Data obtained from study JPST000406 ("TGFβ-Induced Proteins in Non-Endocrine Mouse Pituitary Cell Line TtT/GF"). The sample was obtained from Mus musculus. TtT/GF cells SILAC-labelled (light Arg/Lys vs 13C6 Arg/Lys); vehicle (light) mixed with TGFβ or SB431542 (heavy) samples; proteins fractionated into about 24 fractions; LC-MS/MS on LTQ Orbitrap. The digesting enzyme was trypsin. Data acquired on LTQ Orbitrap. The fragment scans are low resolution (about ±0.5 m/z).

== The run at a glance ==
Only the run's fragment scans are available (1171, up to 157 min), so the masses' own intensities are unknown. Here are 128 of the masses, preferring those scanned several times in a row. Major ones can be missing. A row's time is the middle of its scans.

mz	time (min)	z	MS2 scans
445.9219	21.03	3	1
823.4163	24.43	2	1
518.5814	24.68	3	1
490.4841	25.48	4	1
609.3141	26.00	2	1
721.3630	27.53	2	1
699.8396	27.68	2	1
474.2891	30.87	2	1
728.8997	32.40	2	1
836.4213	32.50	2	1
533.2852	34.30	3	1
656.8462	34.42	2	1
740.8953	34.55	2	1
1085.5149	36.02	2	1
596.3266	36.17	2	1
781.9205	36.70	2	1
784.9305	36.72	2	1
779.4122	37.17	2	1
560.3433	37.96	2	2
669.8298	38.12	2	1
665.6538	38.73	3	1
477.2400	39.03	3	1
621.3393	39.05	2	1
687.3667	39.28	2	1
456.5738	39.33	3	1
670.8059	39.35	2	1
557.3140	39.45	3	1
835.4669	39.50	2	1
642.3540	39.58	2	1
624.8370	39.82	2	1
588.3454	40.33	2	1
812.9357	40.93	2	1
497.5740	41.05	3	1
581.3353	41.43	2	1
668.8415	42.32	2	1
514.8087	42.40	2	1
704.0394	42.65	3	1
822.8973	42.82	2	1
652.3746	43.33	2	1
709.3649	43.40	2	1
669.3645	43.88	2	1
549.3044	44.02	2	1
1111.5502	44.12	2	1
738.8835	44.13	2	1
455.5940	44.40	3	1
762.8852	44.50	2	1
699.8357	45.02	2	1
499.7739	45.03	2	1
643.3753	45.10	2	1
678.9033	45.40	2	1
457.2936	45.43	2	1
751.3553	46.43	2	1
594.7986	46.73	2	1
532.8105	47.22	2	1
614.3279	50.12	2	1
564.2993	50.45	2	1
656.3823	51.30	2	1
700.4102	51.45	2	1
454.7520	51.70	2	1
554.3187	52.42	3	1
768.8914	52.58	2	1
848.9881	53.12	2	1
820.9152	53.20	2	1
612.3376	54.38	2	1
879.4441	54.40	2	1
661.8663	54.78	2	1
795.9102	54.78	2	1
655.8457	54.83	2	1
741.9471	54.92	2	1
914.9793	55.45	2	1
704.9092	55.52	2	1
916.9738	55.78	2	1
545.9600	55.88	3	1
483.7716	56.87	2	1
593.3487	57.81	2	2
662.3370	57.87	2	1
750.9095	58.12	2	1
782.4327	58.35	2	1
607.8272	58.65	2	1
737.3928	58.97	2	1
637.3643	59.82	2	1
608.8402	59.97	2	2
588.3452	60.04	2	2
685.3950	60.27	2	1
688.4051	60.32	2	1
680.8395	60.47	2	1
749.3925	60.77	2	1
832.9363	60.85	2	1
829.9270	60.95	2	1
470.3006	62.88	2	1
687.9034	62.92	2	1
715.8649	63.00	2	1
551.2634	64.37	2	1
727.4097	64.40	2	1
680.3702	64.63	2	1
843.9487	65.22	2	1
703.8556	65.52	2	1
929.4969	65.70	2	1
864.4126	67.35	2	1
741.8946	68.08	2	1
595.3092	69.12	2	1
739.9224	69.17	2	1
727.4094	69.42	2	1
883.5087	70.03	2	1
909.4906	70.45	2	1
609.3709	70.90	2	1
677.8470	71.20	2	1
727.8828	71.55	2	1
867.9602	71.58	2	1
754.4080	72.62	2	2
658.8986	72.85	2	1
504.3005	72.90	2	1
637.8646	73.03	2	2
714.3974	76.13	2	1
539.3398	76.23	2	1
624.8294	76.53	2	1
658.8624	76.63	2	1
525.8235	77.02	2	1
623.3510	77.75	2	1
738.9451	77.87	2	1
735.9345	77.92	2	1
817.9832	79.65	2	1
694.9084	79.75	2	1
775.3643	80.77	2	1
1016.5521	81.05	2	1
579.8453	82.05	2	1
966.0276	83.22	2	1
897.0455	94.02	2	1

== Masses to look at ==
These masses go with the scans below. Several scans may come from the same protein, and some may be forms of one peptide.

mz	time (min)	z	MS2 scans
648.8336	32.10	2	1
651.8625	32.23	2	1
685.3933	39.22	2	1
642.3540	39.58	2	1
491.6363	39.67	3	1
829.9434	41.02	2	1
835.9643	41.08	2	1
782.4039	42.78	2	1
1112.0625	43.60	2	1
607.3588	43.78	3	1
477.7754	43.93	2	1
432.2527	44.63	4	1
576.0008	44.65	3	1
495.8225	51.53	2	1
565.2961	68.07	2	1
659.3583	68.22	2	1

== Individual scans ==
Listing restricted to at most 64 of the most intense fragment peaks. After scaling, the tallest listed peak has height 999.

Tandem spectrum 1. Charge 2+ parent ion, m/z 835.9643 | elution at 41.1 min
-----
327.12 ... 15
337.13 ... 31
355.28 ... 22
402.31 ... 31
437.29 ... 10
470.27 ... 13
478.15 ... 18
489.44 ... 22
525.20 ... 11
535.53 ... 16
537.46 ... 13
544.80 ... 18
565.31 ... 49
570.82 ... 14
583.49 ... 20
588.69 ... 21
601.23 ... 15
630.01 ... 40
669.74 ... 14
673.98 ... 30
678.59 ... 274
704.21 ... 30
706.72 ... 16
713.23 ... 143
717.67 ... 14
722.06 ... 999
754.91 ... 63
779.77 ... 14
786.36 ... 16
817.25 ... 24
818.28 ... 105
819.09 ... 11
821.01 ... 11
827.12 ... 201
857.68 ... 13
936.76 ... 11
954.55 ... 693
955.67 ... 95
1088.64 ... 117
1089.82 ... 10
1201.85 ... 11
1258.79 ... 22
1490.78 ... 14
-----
Matched peaks: 470.27 is b(5), 565.31 is b(6)-H2O, 583.49 is b(6), 630.01 is y(11)²⁺, 678.59 is y(12)²⁺, 713.23 is y(13)-H2O²⁺, 722.06 is y(13)²⁺, 827.12 is precursor-H2O²⁺, 954.55 is y(8), 955.67 is y(8) iso1, 1088.64 is y(9), 1089.82 is y(9) iso1, 1258.79 is y(11)
Assignment: IDSPGLK(+6)PASQQVYR(+6)
Probability: 99%
Protein: Zona occludens protein 1 (Tjp1, B9EHJ3)

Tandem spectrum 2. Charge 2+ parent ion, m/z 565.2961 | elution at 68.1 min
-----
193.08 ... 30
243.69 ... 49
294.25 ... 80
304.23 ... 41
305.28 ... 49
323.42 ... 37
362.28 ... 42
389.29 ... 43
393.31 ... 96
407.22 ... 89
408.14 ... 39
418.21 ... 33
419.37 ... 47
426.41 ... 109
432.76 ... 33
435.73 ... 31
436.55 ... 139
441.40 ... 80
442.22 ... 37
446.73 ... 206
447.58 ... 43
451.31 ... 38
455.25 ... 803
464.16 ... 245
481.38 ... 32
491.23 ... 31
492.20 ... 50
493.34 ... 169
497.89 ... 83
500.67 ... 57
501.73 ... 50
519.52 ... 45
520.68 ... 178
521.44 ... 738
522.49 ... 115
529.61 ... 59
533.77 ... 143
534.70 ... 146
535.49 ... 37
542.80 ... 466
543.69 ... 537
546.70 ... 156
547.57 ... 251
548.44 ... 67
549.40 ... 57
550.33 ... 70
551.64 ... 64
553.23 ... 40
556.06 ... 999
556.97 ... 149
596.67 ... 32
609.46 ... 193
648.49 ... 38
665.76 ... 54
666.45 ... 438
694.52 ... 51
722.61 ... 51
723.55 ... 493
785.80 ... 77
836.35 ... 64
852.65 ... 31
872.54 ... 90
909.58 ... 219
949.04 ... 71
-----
Matched peaks: 193.08 is a(2), 294.25 is y(2), 305.28 is y(5)²⁺, 362.28 is y(7)²⁺, 389.29 is b(3)-H2O, 407.22 is b(3), 441.40 is y(3), 455.25 is y(8)²⁺, 464.16 is b(4), 521.44 is b(5), 522.49 is b(5) iso1, 556.06 is precursor-H2O²⁺, 609.46 is y(5), 648.49 is y(6)-H2O, 666.45 is y(6), 723.55 is y(7), 836.35 is b(8), 909.58 is y(8)
Assignment: GYWGGPAFLR(+6)
Probability: 99%
Protein: Sulfide:quinone oxidoreductase, mitochondrial (Sqor, Q9R112)

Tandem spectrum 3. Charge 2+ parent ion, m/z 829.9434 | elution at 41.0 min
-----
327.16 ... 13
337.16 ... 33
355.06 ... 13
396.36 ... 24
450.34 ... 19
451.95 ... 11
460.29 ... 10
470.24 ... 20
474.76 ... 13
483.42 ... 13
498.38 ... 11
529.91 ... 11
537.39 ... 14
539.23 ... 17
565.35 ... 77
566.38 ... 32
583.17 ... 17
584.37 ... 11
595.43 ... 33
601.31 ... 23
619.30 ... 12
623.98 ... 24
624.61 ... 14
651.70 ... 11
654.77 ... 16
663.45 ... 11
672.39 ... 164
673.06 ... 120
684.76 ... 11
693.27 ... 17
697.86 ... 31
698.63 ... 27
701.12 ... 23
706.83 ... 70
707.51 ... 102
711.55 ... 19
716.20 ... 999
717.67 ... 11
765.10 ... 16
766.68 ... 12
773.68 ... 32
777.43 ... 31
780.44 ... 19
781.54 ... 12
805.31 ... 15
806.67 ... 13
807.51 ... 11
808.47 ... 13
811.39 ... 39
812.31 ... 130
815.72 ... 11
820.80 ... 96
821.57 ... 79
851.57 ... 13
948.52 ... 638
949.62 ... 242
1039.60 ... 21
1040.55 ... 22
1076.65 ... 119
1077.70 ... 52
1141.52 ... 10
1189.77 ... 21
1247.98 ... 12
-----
Compared with scan 1, the neutral mass is about 12.04 Da lighter. Moved by the same mass, divided by the ion's charge: scan 1's y(9) to 1076.65, y(11)²⁺ to 623.98, y(12)²⁺ to 672.39, y(13)²⁺ to 716.20.
Matched peaks: 595.43 is y(10)²⁺, 623.98 is y(11)²⁺, 672.39 is y(12)²⁺, 716.20 is y(13)²⁺, 773.68 is y(14)²⁺, 820.80 is precursor-H2O²⁺, 948.52 is y(8), 1076.65 is y(9), 1189.77 is y(10)
Assignment: IDSPGLKPASQQVYR
Probability: 99%
Protein: Zona occludens protein 1 (Tjp1, B9EHJ3)

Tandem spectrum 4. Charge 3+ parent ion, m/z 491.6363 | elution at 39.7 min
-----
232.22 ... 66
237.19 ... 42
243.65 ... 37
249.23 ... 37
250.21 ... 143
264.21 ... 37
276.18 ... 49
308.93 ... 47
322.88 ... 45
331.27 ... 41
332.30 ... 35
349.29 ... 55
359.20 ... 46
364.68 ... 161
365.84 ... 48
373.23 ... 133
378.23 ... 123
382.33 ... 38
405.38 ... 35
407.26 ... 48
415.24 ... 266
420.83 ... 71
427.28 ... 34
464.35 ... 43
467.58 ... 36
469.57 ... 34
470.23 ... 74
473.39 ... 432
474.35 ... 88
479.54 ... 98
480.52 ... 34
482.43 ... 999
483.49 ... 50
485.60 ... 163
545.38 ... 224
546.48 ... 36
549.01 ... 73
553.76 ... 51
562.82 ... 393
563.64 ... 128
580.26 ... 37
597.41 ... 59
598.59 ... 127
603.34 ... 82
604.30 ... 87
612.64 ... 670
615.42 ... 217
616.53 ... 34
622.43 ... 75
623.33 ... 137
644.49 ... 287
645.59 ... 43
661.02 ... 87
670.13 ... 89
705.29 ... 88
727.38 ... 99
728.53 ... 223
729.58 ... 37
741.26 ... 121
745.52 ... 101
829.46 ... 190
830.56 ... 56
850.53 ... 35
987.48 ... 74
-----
Matched peaks: 232.22 is y(2)-H2O, 250.21 is y(2), 276.18 is b(2), 322.88 is b(6)²⁺, 331.27 is y(3)-H2O, 349.29 is y(3), 373.23 is b(3) or b(7)²⁺, 415.24 is y(7)²⁺, 545.38 is b(5), 546.48 is b(5) iso1, 562.82 is b(10)²⁺, 597.41 is y(5)-H2O, 612.64 is b(11)²⁺, 615.42 is y(5), 616.53 is y(5) iso1, 644.49 is b(6), 645.59 is b(6) iso1, 661.02 is b(12)²⁺, 728.53 is y(6), 729.58 is y(6) iso1, 745.52 is b(7), 829.46 is y(7), 830.56 is y(7) iso1
Assignment: IR(+6)PTAVTLEHVPK(+6)
Probability: 99%
Protein: SUN domain-containing protein 2 (Sun2, Q8BJS4)

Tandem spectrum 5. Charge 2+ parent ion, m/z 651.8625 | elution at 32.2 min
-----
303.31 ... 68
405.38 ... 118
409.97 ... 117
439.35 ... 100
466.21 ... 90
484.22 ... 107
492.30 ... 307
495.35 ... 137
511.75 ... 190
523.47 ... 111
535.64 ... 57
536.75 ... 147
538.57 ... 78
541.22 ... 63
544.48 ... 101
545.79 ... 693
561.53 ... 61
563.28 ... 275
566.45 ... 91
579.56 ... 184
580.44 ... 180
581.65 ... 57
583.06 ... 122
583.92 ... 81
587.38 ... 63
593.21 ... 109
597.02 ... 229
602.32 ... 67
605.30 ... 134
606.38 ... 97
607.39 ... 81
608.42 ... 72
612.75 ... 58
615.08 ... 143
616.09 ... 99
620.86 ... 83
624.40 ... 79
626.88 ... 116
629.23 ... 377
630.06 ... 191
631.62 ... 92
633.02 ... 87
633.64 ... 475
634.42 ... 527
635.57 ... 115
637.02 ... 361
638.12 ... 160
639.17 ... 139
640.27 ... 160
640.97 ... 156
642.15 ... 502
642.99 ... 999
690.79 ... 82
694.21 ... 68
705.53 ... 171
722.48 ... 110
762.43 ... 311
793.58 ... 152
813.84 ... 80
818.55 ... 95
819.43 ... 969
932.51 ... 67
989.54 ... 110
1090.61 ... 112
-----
Matched peaks: 405.38 is y(3), 484.22 is b(5), 492.30 is y(4), 495.35 is y(11)²⁺, 541.22 is b(6), 545.79 is y(12)²⁺, 563.28 is y(5), 602.32 is y(13)²⁺, 634.42 is y(6), 635.57 is y(6) iso1, 642.99 is precursor-H2O²⁺, 705.53 is y(7), 722.48 is b(9)-H2O, 762.43 is y(8), 793.58 is b(10)-H2O, 819.43 is y(9), 932.51 is y(10), 989.54 is y(11), 1090.61 is y(12)
Assignment: VLTGLGGAAASSHR(+6)
Probability: 99%
Protein: HEAT repeat-containing protein 5B (Heatr5b, Q8C547)

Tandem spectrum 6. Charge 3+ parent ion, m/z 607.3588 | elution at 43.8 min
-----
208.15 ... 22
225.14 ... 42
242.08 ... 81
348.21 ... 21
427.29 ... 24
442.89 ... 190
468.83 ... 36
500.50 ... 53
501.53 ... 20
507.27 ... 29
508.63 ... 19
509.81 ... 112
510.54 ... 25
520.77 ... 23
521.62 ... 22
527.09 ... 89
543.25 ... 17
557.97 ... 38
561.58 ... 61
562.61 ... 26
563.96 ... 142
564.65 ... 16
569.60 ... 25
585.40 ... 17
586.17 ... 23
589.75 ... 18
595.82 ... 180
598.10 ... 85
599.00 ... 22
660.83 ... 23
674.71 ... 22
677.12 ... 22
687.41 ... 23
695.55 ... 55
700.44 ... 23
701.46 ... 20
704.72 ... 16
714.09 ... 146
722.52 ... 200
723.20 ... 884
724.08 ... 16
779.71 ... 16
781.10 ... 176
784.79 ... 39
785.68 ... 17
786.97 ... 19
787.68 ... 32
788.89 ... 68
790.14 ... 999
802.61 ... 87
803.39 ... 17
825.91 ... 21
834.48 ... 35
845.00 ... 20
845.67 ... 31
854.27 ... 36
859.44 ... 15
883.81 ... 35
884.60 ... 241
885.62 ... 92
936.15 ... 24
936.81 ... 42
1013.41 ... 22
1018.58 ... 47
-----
Matched peaks: 242.08 is b(2), 442.89 is y(8)²⁺, 500.50 is y(4), 501.53 is y(4) iso1, 509.81 is y(9)²⁺, 527.09 is y(14)³⁺, 563.96 is y(15)-H2O³⁺, 674.71 is y(12)²⁺, 687.41 is b(6), 700.44 is y(6), 714.09 is y(13)-H2O²⁺, 723.20 is y(13)²⁺, 781.10 is y(14)-H2O²⁺, 787.68 is y(7), 790.14 is y(14)²⁺, 802.61 is b(7), 854.27 is y(15)²⁺, 884.60 is y(8), 885.62 is y(8) iso1, 936.81 is b(8), 1018.58 is y(9)
Assignment: IQK(+6)PTLDK(+6)PSAETFVK(+6)
Probability: 99%
Protein: Very-long-chain 3-oxoacyl-CoA reductase (Hsd17b12, O70503)

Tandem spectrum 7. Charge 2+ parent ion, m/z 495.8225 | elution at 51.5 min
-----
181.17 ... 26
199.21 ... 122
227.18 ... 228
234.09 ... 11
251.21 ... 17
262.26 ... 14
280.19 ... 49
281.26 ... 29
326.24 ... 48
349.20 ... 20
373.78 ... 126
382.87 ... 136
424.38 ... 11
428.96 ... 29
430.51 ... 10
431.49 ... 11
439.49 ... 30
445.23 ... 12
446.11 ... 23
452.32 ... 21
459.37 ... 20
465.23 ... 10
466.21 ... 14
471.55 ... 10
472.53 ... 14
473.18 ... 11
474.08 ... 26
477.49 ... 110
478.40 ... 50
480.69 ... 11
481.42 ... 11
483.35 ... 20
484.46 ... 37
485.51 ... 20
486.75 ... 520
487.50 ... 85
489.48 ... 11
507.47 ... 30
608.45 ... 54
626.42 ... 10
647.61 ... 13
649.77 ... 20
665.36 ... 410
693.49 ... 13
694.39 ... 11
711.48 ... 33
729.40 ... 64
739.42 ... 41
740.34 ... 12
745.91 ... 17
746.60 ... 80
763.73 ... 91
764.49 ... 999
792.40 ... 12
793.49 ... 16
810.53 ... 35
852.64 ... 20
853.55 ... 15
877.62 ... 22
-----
Matched peaks: 181.17 is y(1), 199.21 is a(2), 227.18 is b(2), 280.19 is y(2), 326.24 is b(3), 373.78 is y(7)-H2O²⁺, 382.87 is y(7)²⁺, 439.49 is y(8)²⁺, 484.46 is b(5), 486.75 is precursor-H2O²⁺, 507.47 is y(4), 608.45 is y(5), 665.36 is y(6), 711.48 is b(7), 764.49 is y(7), 810.53 is b(8), 877.62 is y(8)
Assignment: ILVGTNLVR(+6)
Probability: 99%
Protein: Vacuolar protein sorting-associated protein 35 (Vps35, Q9EQH3)

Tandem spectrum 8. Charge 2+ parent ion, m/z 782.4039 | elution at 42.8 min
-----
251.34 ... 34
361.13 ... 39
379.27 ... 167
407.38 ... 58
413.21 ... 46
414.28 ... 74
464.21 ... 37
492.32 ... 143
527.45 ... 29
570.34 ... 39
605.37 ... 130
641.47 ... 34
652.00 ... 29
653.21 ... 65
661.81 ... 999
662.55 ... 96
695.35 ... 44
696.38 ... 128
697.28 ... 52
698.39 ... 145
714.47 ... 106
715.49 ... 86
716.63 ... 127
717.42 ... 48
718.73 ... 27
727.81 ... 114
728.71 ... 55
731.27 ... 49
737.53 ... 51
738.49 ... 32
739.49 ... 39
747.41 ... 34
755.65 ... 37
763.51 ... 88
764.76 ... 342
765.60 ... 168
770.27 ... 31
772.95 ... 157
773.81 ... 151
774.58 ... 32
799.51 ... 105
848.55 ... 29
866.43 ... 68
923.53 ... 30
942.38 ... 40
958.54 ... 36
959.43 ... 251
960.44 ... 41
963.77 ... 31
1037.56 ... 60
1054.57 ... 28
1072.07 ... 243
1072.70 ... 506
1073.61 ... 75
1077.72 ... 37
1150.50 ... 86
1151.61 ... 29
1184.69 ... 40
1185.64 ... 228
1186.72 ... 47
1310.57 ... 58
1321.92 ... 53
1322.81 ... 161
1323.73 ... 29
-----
Matched peaks: 361.13 is b(3)-H2O, 379.27 is b(3), 414.28 is y(3), 492.32 is b(4), 527.45 is y(4), 605.37 is b(5), 641.47 is y(5), 661.81 is y(11)²⁺, 698.39 is y(6), 737.53 is a(6), 747.41 is b(6)-H2O, 799.51 is y(7), 848.55 is b(7)-H2O, 866.43 is b(7), 923.53 is b(8), 942.38 is y(8)-NH3, 959.43 is y(8), 960.44 is y(8) iso1, 1037.56 is b(9), 1054.57 is y(9)-H2O, 1072.70 is y(9), 1073.61 is y(9) iso1, 1150.50 is b(10), 1151.61 is b(10) iso1, 1185.64 is y(10), 1186.72 is y(10) iso1, 1310.57 is b(11), 1322.81 is y(11), 1323.73 is y(11) iso1
Assignment: IQHILC(cam)TGNLC(cam)TK(+6)
Probability: 99%
Protein: Vacuolar protein sorting-associated protein 29 (Vps29, Q9QZ88)

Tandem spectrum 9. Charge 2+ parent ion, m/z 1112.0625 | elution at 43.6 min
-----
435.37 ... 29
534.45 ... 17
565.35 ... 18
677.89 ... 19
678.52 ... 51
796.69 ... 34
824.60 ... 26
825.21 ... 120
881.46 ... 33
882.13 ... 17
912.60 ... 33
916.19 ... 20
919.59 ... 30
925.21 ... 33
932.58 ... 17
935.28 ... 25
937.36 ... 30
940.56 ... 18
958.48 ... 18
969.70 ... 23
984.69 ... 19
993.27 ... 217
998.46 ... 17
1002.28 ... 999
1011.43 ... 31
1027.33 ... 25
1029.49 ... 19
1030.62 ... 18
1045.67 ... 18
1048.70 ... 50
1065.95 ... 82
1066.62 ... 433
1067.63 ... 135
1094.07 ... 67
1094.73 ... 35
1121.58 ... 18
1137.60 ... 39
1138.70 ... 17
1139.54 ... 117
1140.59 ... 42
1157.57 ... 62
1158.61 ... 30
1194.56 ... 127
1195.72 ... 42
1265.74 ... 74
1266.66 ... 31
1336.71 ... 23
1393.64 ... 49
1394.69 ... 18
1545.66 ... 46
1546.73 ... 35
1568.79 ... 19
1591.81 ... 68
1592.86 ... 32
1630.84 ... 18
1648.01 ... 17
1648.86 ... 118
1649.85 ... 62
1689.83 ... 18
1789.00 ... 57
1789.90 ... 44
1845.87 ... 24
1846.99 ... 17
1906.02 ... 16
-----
Matched peaks: 435.37 is y(5), 678.52 is y(8), 796.69 is y(19)²⁺, 825.21 is y(20)²⁺, 881.46 is y(21)²⁺, 912.60 is y(10), 925.21 is y(22)²⁺, 958.48 is b(11), 969.70 is y(11), 993.27 is y(24)-H2O²⁺, 1002.28 is y(24)²⁺, 1011.43 is b(12)-H2O, 1048.70 is y(12)-H2O, 1066.62 is y(12), 1067.63 is y(12) iso1, 1137.60 is y(13), 1138.70 is y(13) iso1, 1139.54 is b(14)-H2O, 1140.59 is b(14)-H2O iso1, 1157.57 is b(14), 1158.61 is b(14) iso1, 1194.56 is y(14), 1195.72 is y(14) iso1, 1265.74 is y(15), 1266.66 is y(15) iso1, 1336.71 is y(16), 1393.64 is y(17), 1394.69 is y(17) iso1, 1545.66 is b(18), 1546.73 is b(18) iso1, 1591.81 is y(19), 1592.86 is y(19) iso1, 1648.86 is y(20), 1649.85 is y(20) iso1, 1689.83 is b(20), 1789.00 is b(21), 1789.90 is b(21) iso1, 1845.87 is b(22), 1846.99 is b(22) iso1
Assignment: GYPGSIGPTGAAGAPGPHGSVGPAGK(+6)
Probability: 99%
Protein: Collagen alpha-2(I) chain (Col1a2, Q01149)

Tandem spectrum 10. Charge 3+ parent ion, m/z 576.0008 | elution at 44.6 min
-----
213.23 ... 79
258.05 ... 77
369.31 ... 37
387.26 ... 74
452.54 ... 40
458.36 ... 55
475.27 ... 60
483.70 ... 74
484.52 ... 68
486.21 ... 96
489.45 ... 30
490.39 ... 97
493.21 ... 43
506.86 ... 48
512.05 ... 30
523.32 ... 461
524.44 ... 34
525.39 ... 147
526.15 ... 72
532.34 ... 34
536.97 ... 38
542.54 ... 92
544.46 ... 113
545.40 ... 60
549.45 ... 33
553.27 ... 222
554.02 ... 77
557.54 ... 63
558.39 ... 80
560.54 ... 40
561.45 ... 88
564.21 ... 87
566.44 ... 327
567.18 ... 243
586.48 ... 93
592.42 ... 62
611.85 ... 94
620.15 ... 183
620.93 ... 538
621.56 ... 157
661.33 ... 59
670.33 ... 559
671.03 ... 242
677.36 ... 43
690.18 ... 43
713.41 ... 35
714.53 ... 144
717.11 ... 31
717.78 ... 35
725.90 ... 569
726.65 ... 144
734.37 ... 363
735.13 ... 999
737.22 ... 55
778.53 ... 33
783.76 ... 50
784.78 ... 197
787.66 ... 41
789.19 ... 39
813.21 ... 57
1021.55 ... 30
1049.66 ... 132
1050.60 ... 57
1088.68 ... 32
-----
Matched peaks: 258.05 is b(3), 387.26 is b(4), 486.21 is b(5), 490.39 is y(13)³⁺, 506.86 is b(10)²⁺, 523.32 is y(14)³⁺, 542.54 is y(15)³⁺, 549.45 is y(5)-H2O, 567.18 is y(5), 592.42 is y(10)²⁺, 611.85 is y(11)-H2O²⁺, 620.93 is y(11)²⁺, 670.33 is y(12)²⁺, 677.36 is b(7), 714.53 is y(6), 725.90 is y(13)-H2O²⁺, 735.13 is y(13)²⁺, 784.78 is y(14)²⁺, 787.66 is b(15)²⁺, 813.21 is y(15)²⁺, 1049.66 is y(9), 1050.60 is y(9) iso1
Assignment: TGVEVGK(+6)PTHFTVLTK(+6)
Probability: 99%
Protein: Filamin-C (Flnc, Q8VHX6)

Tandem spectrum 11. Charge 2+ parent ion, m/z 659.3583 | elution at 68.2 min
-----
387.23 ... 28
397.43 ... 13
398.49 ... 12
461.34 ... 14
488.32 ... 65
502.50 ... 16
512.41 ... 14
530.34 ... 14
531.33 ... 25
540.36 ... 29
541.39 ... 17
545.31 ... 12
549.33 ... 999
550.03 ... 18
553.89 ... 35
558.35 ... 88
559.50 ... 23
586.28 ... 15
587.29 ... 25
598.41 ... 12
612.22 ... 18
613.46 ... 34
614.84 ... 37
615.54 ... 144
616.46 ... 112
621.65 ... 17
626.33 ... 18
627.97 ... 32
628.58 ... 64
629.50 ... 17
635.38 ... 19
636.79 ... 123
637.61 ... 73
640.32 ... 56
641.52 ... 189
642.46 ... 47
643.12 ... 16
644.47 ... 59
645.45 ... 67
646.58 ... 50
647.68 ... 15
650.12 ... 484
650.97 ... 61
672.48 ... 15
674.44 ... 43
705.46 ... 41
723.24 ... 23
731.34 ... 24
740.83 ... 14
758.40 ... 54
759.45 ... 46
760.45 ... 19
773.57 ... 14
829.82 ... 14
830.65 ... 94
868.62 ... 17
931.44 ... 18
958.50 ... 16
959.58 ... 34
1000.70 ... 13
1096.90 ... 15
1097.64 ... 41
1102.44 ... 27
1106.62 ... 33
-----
Matched peaks: 488.32 is b(5), 549.33 is y(11)²⁺, 587.29 is y(5), 644.47 is b(7), 650.12 is precursor-H2O²⁺, 674.44 is y(6), 731.34 is b(8), 830.65 is y(8), 1097.64 is y(11)
Assignment: GYPGLGVSSLSFK(+6)
Probability: 99%
Protein: tRNA (34-2'-O)-methyltransferase regulator WDR6 (Wdr6, Q99ME2)

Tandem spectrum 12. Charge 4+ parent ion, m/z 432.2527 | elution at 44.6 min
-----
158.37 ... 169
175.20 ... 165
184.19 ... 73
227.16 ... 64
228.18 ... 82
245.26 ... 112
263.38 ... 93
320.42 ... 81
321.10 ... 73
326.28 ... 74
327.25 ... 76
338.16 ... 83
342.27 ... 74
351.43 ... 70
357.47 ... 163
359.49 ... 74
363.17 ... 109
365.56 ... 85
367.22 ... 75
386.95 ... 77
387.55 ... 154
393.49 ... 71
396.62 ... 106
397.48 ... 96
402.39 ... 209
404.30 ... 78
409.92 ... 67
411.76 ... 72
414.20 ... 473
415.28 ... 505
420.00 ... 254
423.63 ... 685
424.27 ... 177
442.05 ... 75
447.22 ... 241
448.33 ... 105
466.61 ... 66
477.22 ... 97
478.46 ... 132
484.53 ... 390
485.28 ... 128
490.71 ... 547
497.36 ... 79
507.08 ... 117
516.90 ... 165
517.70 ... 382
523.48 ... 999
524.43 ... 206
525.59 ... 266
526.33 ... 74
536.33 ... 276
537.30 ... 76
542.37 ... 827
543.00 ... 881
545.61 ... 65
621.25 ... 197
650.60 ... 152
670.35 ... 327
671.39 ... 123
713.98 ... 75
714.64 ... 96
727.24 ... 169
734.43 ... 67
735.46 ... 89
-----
The same neutral mass as scan 10, in a different charge state and at about the same time. The peaks in common include that scan's b(10)²⁺, y(6), y(11)²⁺, y(12)²⁺, y(13)³⁺, y(14)³⁺ and y(15)³⁺.
Matched peaks: 184.19 is y(3)²⁺, 367.22 is y(3), 477.22 is y(8)²⁺, 490.71 is y(13)³⁺, 507.08 is b(10)²⁺, 523.48 is y(14)³⁺, 525.59 is y(9)²⁺ or b(15)³⁺, 542.37 is y(15)³⁺, 621.25 is y(11)²⁺, 670.35 is y(12)²⁺, 714.64 is y(6)
Assignment: TGVEVGK(+6)PTHFTVLTK(+6)
Probability: 95%
Protein: Filamin-C (Flnc, Q8VHX6)

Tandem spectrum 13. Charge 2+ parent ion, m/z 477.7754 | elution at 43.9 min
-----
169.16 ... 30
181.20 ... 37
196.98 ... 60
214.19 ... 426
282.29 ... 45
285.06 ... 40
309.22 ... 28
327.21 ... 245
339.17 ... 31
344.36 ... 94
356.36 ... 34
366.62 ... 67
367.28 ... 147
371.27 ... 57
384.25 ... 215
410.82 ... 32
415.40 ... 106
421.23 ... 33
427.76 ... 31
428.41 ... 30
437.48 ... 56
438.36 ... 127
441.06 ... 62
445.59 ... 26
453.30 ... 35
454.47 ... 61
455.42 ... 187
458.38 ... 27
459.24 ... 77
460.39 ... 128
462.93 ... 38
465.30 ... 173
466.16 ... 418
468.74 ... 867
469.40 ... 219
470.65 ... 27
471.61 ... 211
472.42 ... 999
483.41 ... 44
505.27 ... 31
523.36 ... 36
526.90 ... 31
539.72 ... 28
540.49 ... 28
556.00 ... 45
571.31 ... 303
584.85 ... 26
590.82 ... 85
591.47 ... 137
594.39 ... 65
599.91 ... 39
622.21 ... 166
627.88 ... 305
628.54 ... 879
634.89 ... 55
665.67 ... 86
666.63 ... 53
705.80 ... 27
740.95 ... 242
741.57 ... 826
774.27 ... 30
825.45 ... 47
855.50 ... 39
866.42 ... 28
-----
Matched peaks: 181.20 is y(1), 214.19 is b(2), 309.22 is b(3)-H2O, 327.21 is b(3), 344.36 is y(2), 367.28 is b(4)-NH3, 384.25 is b(4), 415.40 is y(3), 455.42 is a(5) or y(4)-NH3, 465.30 is b(5)-H2O, 468.74 is precursor-H2O²⁺, 472.42 is y(4), 483.41 is b(5), 523.36 is b(6)-NH3, 571.31 is y(5), 594.39 is b(7)-NH3, 628.54 is y(6), 741.57 is y(7), 855.50 is y(8)
Assignment: VNLGVGAYR(+6)
Probability: 99%
Protein: Aspartate aminotransferase, cytoplasmic (Got1, P05201)

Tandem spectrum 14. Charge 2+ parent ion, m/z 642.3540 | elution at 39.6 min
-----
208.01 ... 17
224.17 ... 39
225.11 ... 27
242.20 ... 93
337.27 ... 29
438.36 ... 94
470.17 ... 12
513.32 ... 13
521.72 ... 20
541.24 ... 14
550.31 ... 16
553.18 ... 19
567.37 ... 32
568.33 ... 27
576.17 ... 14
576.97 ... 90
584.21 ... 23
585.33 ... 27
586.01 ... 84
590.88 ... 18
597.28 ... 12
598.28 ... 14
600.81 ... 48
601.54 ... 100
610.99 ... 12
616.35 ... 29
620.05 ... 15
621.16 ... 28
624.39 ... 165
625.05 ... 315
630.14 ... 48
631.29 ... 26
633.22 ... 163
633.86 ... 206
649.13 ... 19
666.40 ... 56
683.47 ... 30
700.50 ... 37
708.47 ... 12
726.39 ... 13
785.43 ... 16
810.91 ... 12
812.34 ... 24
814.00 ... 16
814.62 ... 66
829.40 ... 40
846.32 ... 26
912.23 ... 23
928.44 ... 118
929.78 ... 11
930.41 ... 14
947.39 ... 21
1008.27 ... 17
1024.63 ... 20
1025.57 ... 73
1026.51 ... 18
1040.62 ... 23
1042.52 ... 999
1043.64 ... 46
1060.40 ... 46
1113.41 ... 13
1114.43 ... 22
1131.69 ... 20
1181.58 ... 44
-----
Matched peaks: 242.20 is b(2), 337.27 is y(3), 438.36 is y(4), 567.37 is b(5)-NH3, 576.97 is y(10)-H2O²⁺, 584.21 is b(5), 586.01 is y(10)²⁺, 601.54 is y(5), 633.22 is precursor-H2O²⁺, 666.40 is b(6)-NH3, 700.50 is y(6), 814.62 is y(7), 829.40 is b(7)-NH3, 846.32 is b(7), 928.44 is y(8), 947.39 is b(8), 1025.57 is y(9)-NH3, 1026.51 is y(9)-NH3 iso1, 1042.52 is y(9), 1060.40 is b(9)
Assignment: LQNNNVYTIAK(+6)
Probability: 99%
Protein: AP-2 complex subunit beta (Ap2b1, Q9DBG3)

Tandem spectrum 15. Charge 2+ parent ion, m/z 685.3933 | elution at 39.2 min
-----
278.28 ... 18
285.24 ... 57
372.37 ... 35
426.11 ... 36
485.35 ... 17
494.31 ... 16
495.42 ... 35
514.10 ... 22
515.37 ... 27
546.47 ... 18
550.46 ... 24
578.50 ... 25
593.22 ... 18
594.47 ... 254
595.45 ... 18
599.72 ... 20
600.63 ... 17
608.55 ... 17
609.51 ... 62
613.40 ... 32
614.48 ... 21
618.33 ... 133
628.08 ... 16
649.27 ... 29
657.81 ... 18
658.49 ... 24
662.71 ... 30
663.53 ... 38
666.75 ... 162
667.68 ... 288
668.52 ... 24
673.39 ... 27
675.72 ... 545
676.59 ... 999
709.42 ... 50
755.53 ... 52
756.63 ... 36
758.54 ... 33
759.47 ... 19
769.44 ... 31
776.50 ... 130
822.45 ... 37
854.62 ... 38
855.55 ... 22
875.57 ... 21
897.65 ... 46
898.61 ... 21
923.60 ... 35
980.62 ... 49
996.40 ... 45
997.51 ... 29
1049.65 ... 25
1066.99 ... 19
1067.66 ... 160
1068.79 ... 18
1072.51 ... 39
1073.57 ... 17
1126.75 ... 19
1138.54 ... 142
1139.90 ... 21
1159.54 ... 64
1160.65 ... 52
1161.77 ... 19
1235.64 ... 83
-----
Matched peaks: 285.24 is b(3)-H2O, 372.37 is b(4)-H2O, 495.42 is y(4), 594.47 is y(5), 595.45 is y(5) iso1, 618.33 is y(12)²⁺, 676.59 is precursor-H2O²⁺, 709.42 is y(6), 758.54 is b(8)-H2O, 776.50 is b(8), 822.45 is y(7), 875.57 is b(9), 923.60 is y(8), 980.62 is y(9), 1049.65 is y(10)-H2O, 1067.66 is y(10), 1068.79 is y(10) iso1, 1138.54 is y(11), 1235.64 is y(12)
Assignment: K(+6)PASGTLDVSLNR(+6)
Probability: 99%
Protein: COP9 signalosome complex subunit 8 (Cops8, Q8VBV7)

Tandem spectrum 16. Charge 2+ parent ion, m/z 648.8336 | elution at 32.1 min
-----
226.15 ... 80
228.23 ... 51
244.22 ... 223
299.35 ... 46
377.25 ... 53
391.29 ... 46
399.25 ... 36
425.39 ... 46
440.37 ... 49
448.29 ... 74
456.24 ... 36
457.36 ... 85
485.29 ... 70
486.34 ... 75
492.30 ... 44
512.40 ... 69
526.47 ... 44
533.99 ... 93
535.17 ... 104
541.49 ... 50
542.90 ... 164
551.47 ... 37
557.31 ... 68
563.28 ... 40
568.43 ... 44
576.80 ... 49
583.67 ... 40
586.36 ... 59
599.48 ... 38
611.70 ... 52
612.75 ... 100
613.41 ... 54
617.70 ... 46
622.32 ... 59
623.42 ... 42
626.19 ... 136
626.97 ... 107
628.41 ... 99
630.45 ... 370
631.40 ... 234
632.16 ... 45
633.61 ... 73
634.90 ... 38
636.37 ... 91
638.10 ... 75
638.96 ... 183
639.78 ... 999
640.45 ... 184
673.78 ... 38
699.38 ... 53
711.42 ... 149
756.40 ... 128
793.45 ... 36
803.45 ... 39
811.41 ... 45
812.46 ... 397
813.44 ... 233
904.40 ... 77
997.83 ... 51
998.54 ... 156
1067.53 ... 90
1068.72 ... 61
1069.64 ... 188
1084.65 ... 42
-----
Matched peaks: 228.23 is b(2), 299.35 is b(3), 425.39 is y(4), 457.36 is a(4), 485.29 is b(4), 512.40 is y(5), 535.17 is y(10)²⁺, 568.43 is b(5)-H2O, 586.36 is b(5), 622.32 is y(6)-H2O, 639.78 is precursor-H2O²⁺, 711.42 is y(7), 812.46 is y(8), 813.44 is y(8) iso1, 998.54 is y(9), 1069.64 is y(10)
Assignment: INAWTAQSNSAK(+6)
Probability: 99%
Protein: Lactadherin (Mfge8, P21956)

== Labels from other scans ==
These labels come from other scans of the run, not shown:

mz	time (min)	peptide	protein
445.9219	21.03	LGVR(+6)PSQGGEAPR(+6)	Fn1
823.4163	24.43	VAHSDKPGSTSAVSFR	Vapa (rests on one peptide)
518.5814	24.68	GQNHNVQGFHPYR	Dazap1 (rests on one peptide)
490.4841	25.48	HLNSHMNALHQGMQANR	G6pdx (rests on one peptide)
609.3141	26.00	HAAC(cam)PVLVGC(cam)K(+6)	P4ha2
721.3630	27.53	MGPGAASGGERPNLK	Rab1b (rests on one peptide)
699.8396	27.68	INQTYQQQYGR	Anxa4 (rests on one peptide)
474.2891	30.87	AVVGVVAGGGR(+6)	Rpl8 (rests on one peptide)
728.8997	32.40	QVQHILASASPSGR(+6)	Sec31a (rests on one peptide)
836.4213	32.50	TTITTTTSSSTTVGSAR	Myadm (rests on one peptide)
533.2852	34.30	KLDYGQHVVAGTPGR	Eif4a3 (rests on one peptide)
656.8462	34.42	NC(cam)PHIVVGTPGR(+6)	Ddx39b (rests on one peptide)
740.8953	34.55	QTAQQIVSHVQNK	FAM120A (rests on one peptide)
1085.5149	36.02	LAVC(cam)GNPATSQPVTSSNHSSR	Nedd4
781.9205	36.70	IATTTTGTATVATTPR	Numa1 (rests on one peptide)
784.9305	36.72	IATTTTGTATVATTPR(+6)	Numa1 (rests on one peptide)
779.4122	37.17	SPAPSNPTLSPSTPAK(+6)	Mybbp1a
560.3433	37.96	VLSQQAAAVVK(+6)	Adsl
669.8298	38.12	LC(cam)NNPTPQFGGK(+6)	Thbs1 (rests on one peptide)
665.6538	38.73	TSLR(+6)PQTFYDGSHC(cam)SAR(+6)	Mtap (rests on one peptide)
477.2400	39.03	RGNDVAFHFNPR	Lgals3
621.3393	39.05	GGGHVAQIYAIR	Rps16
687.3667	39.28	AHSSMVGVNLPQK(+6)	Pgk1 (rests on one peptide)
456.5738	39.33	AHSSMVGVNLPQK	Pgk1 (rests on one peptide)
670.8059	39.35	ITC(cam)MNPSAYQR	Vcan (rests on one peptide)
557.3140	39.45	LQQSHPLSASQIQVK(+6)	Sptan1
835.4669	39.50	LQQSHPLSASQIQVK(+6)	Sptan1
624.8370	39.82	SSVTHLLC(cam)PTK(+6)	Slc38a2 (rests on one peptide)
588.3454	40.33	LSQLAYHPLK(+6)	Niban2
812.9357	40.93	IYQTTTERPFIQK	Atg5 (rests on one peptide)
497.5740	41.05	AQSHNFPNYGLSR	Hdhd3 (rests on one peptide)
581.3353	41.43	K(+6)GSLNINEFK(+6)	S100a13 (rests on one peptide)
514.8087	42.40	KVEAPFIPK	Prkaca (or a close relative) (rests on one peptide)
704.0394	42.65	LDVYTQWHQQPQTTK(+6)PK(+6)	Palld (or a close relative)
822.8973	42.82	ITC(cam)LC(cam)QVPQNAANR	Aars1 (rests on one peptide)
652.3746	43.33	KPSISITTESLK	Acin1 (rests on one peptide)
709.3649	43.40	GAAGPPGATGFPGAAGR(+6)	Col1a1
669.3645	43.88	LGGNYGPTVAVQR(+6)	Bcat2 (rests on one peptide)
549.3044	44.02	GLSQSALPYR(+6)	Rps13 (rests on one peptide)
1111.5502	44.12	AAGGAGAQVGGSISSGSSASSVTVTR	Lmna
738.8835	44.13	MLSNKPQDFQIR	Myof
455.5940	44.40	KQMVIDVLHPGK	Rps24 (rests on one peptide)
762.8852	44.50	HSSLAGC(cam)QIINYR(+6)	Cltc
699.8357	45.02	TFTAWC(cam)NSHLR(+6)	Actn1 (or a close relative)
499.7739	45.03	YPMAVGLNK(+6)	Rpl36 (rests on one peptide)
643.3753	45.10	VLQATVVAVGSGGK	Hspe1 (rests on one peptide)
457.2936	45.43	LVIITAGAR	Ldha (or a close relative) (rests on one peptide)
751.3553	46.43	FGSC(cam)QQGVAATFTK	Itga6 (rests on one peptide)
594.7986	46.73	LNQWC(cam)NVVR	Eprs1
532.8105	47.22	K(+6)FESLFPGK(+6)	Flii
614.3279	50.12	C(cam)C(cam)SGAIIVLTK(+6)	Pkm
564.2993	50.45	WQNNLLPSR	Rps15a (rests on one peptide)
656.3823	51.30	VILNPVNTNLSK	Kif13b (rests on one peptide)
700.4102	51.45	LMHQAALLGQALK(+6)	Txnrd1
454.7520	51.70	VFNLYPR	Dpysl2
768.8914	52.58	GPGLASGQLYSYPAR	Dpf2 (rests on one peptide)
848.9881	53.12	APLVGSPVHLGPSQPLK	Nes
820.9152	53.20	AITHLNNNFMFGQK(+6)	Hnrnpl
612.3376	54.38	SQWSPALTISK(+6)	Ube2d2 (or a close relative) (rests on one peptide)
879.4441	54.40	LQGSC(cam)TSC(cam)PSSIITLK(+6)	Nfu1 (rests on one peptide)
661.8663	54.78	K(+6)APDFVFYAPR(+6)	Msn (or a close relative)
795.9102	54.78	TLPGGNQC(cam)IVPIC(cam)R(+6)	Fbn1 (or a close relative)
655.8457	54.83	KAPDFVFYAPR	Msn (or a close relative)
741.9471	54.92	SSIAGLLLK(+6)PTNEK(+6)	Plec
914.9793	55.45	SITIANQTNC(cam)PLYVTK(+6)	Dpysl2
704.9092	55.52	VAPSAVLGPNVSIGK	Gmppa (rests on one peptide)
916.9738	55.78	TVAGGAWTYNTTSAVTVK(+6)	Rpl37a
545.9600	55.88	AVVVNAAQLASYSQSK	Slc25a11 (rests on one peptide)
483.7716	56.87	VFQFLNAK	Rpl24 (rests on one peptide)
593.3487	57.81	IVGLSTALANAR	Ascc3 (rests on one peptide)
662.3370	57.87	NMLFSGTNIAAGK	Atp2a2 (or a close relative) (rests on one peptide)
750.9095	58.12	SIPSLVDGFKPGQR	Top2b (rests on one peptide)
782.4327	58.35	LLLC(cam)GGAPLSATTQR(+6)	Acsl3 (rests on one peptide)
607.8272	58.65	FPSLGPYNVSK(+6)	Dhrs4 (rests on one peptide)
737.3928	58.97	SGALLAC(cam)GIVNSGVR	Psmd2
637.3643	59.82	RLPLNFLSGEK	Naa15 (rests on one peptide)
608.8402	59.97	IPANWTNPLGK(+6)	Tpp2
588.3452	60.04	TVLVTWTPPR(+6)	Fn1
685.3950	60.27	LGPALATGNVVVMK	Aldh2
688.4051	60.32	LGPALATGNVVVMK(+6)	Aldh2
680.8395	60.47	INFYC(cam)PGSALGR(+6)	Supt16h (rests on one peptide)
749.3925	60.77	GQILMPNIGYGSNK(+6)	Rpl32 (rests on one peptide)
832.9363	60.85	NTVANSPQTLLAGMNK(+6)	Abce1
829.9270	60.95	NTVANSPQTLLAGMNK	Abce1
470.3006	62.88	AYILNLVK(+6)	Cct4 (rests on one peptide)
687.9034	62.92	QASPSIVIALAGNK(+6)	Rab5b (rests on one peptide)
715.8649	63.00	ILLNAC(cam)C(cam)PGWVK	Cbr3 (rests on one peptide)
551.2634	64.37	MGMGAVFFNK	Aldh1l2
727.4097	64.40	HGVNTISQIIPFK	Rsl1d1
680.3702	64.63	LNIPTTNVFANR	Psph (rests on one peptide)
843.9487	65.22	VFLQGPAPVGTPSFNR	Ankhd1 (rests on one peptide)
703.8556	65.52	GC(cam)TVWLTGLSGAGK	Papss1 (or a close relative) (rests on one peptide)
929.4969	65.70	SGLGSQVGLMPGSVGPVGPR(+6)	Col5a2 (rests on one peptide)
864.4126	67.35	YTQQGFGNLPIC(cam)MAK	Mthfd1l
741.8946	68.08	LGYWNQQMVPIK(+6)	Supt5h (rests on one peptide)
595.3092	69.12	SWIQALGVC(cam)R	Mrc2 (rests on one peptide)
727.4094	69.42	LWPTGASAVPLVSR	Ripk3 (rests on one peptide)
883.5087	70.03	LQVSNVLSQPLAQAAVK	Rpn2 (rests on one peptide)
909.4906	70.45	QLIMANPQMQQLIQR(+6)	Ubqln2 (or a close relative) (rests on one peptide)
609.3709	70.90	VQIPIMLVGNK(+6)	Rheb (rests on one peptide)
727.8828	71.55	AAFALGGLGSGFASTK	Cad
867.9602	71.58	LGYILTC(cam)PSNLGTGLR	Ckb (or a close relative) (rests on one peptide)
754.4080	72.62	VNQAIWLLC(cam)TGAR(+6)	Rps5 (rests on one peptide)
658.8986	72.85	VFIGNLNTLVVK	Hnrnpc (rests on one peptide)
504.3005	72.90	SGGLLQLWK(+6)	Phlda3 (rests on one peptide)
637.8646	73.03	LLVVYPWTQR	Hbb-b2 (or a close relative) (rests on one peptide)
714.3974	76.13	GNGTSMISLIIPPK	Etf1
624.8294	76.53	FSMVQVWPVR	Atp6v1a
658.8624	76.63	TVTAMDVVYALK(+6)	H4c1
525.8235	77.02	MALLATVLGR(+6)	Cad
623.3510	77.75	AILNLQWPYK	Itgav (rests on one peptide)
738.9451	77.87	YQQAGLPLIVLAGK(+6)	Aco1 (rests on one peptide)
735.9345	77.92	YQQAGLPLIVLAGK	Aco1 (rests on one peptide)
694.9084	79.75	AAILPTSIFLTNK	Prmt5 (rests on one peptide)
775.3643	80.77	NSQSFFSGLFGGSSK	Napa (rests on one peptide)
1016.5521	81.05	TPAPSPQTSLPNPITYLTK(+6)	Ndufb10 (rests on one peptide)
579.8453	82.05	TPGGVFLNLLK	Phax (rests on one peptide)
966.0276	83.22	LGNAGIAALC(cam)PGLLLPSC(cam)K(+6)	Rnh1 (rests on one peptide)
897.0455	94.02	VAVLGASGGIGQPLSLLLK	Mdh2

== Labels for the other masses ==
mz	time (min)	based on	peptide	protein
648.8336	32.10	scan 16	INAWTAQSNSAK(+6)	Mfge8
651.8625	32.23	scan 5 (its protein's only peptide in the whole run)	VLTGLGGAAASSHR(+6)	Heatr5b (rests on one peptide)
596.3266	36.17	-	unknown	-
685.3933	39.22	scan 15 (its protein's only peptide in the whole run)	K(+6)PASGTLDVSLNR(+6)	Cops8 (rests on one peptide)
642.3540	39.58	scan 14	LQNNNVYTIAK(+6)	Ap2b1
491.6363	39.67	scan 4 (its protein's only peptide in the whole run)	IR(+6)PTAVTLEHVPK(+6)	Sun2 (rests on one peptide)
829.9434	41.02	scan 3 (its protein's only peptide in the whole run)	IDSPGLKPASQQVYR	Tjp1 (rests on one peptide)
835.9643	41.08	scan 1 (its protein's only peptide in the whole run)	IDSPGLK(+6)PASQQVYR(+6)	Tjp1 (rests on one peptide)
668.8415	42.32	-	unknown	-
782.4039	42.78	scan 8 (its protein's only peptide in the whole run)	IQHILC(cam)TGNLC(cam)TK(+6)	Vps29 (rests on one peptide)
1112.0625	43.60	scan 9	GYPGSIGPTGAAGAPGPHGSVGPAGK(+6)	Col1a2
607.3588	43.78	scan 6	IQK(+6)PTLDK(+6)PSAETFVK(+6)	Hsd17b12
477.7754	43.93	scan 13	VNLGVGAYR(+6)	Got1
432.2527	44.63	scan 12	TGVEVGK(+6)PTHFTVLTK(+6)	Flnc
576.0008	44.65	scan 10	TGVEVGK(+6)PTHFTVLTK(+6)	Flnc
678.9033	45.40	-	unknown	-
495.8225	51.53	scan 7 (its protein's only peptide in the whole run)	ILVGTNLVR(+6)	Vps35 (rests on one peptide)
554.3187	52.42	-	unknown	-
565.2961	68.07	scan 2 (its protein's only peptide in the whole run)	GYWGGPAFLR(+6)	Sqor (rests on one peptide)
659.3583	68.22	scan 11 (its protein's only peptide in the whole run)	GYPGLGVSSLSFK(+6)	Wdr6 (rests on one peptide)
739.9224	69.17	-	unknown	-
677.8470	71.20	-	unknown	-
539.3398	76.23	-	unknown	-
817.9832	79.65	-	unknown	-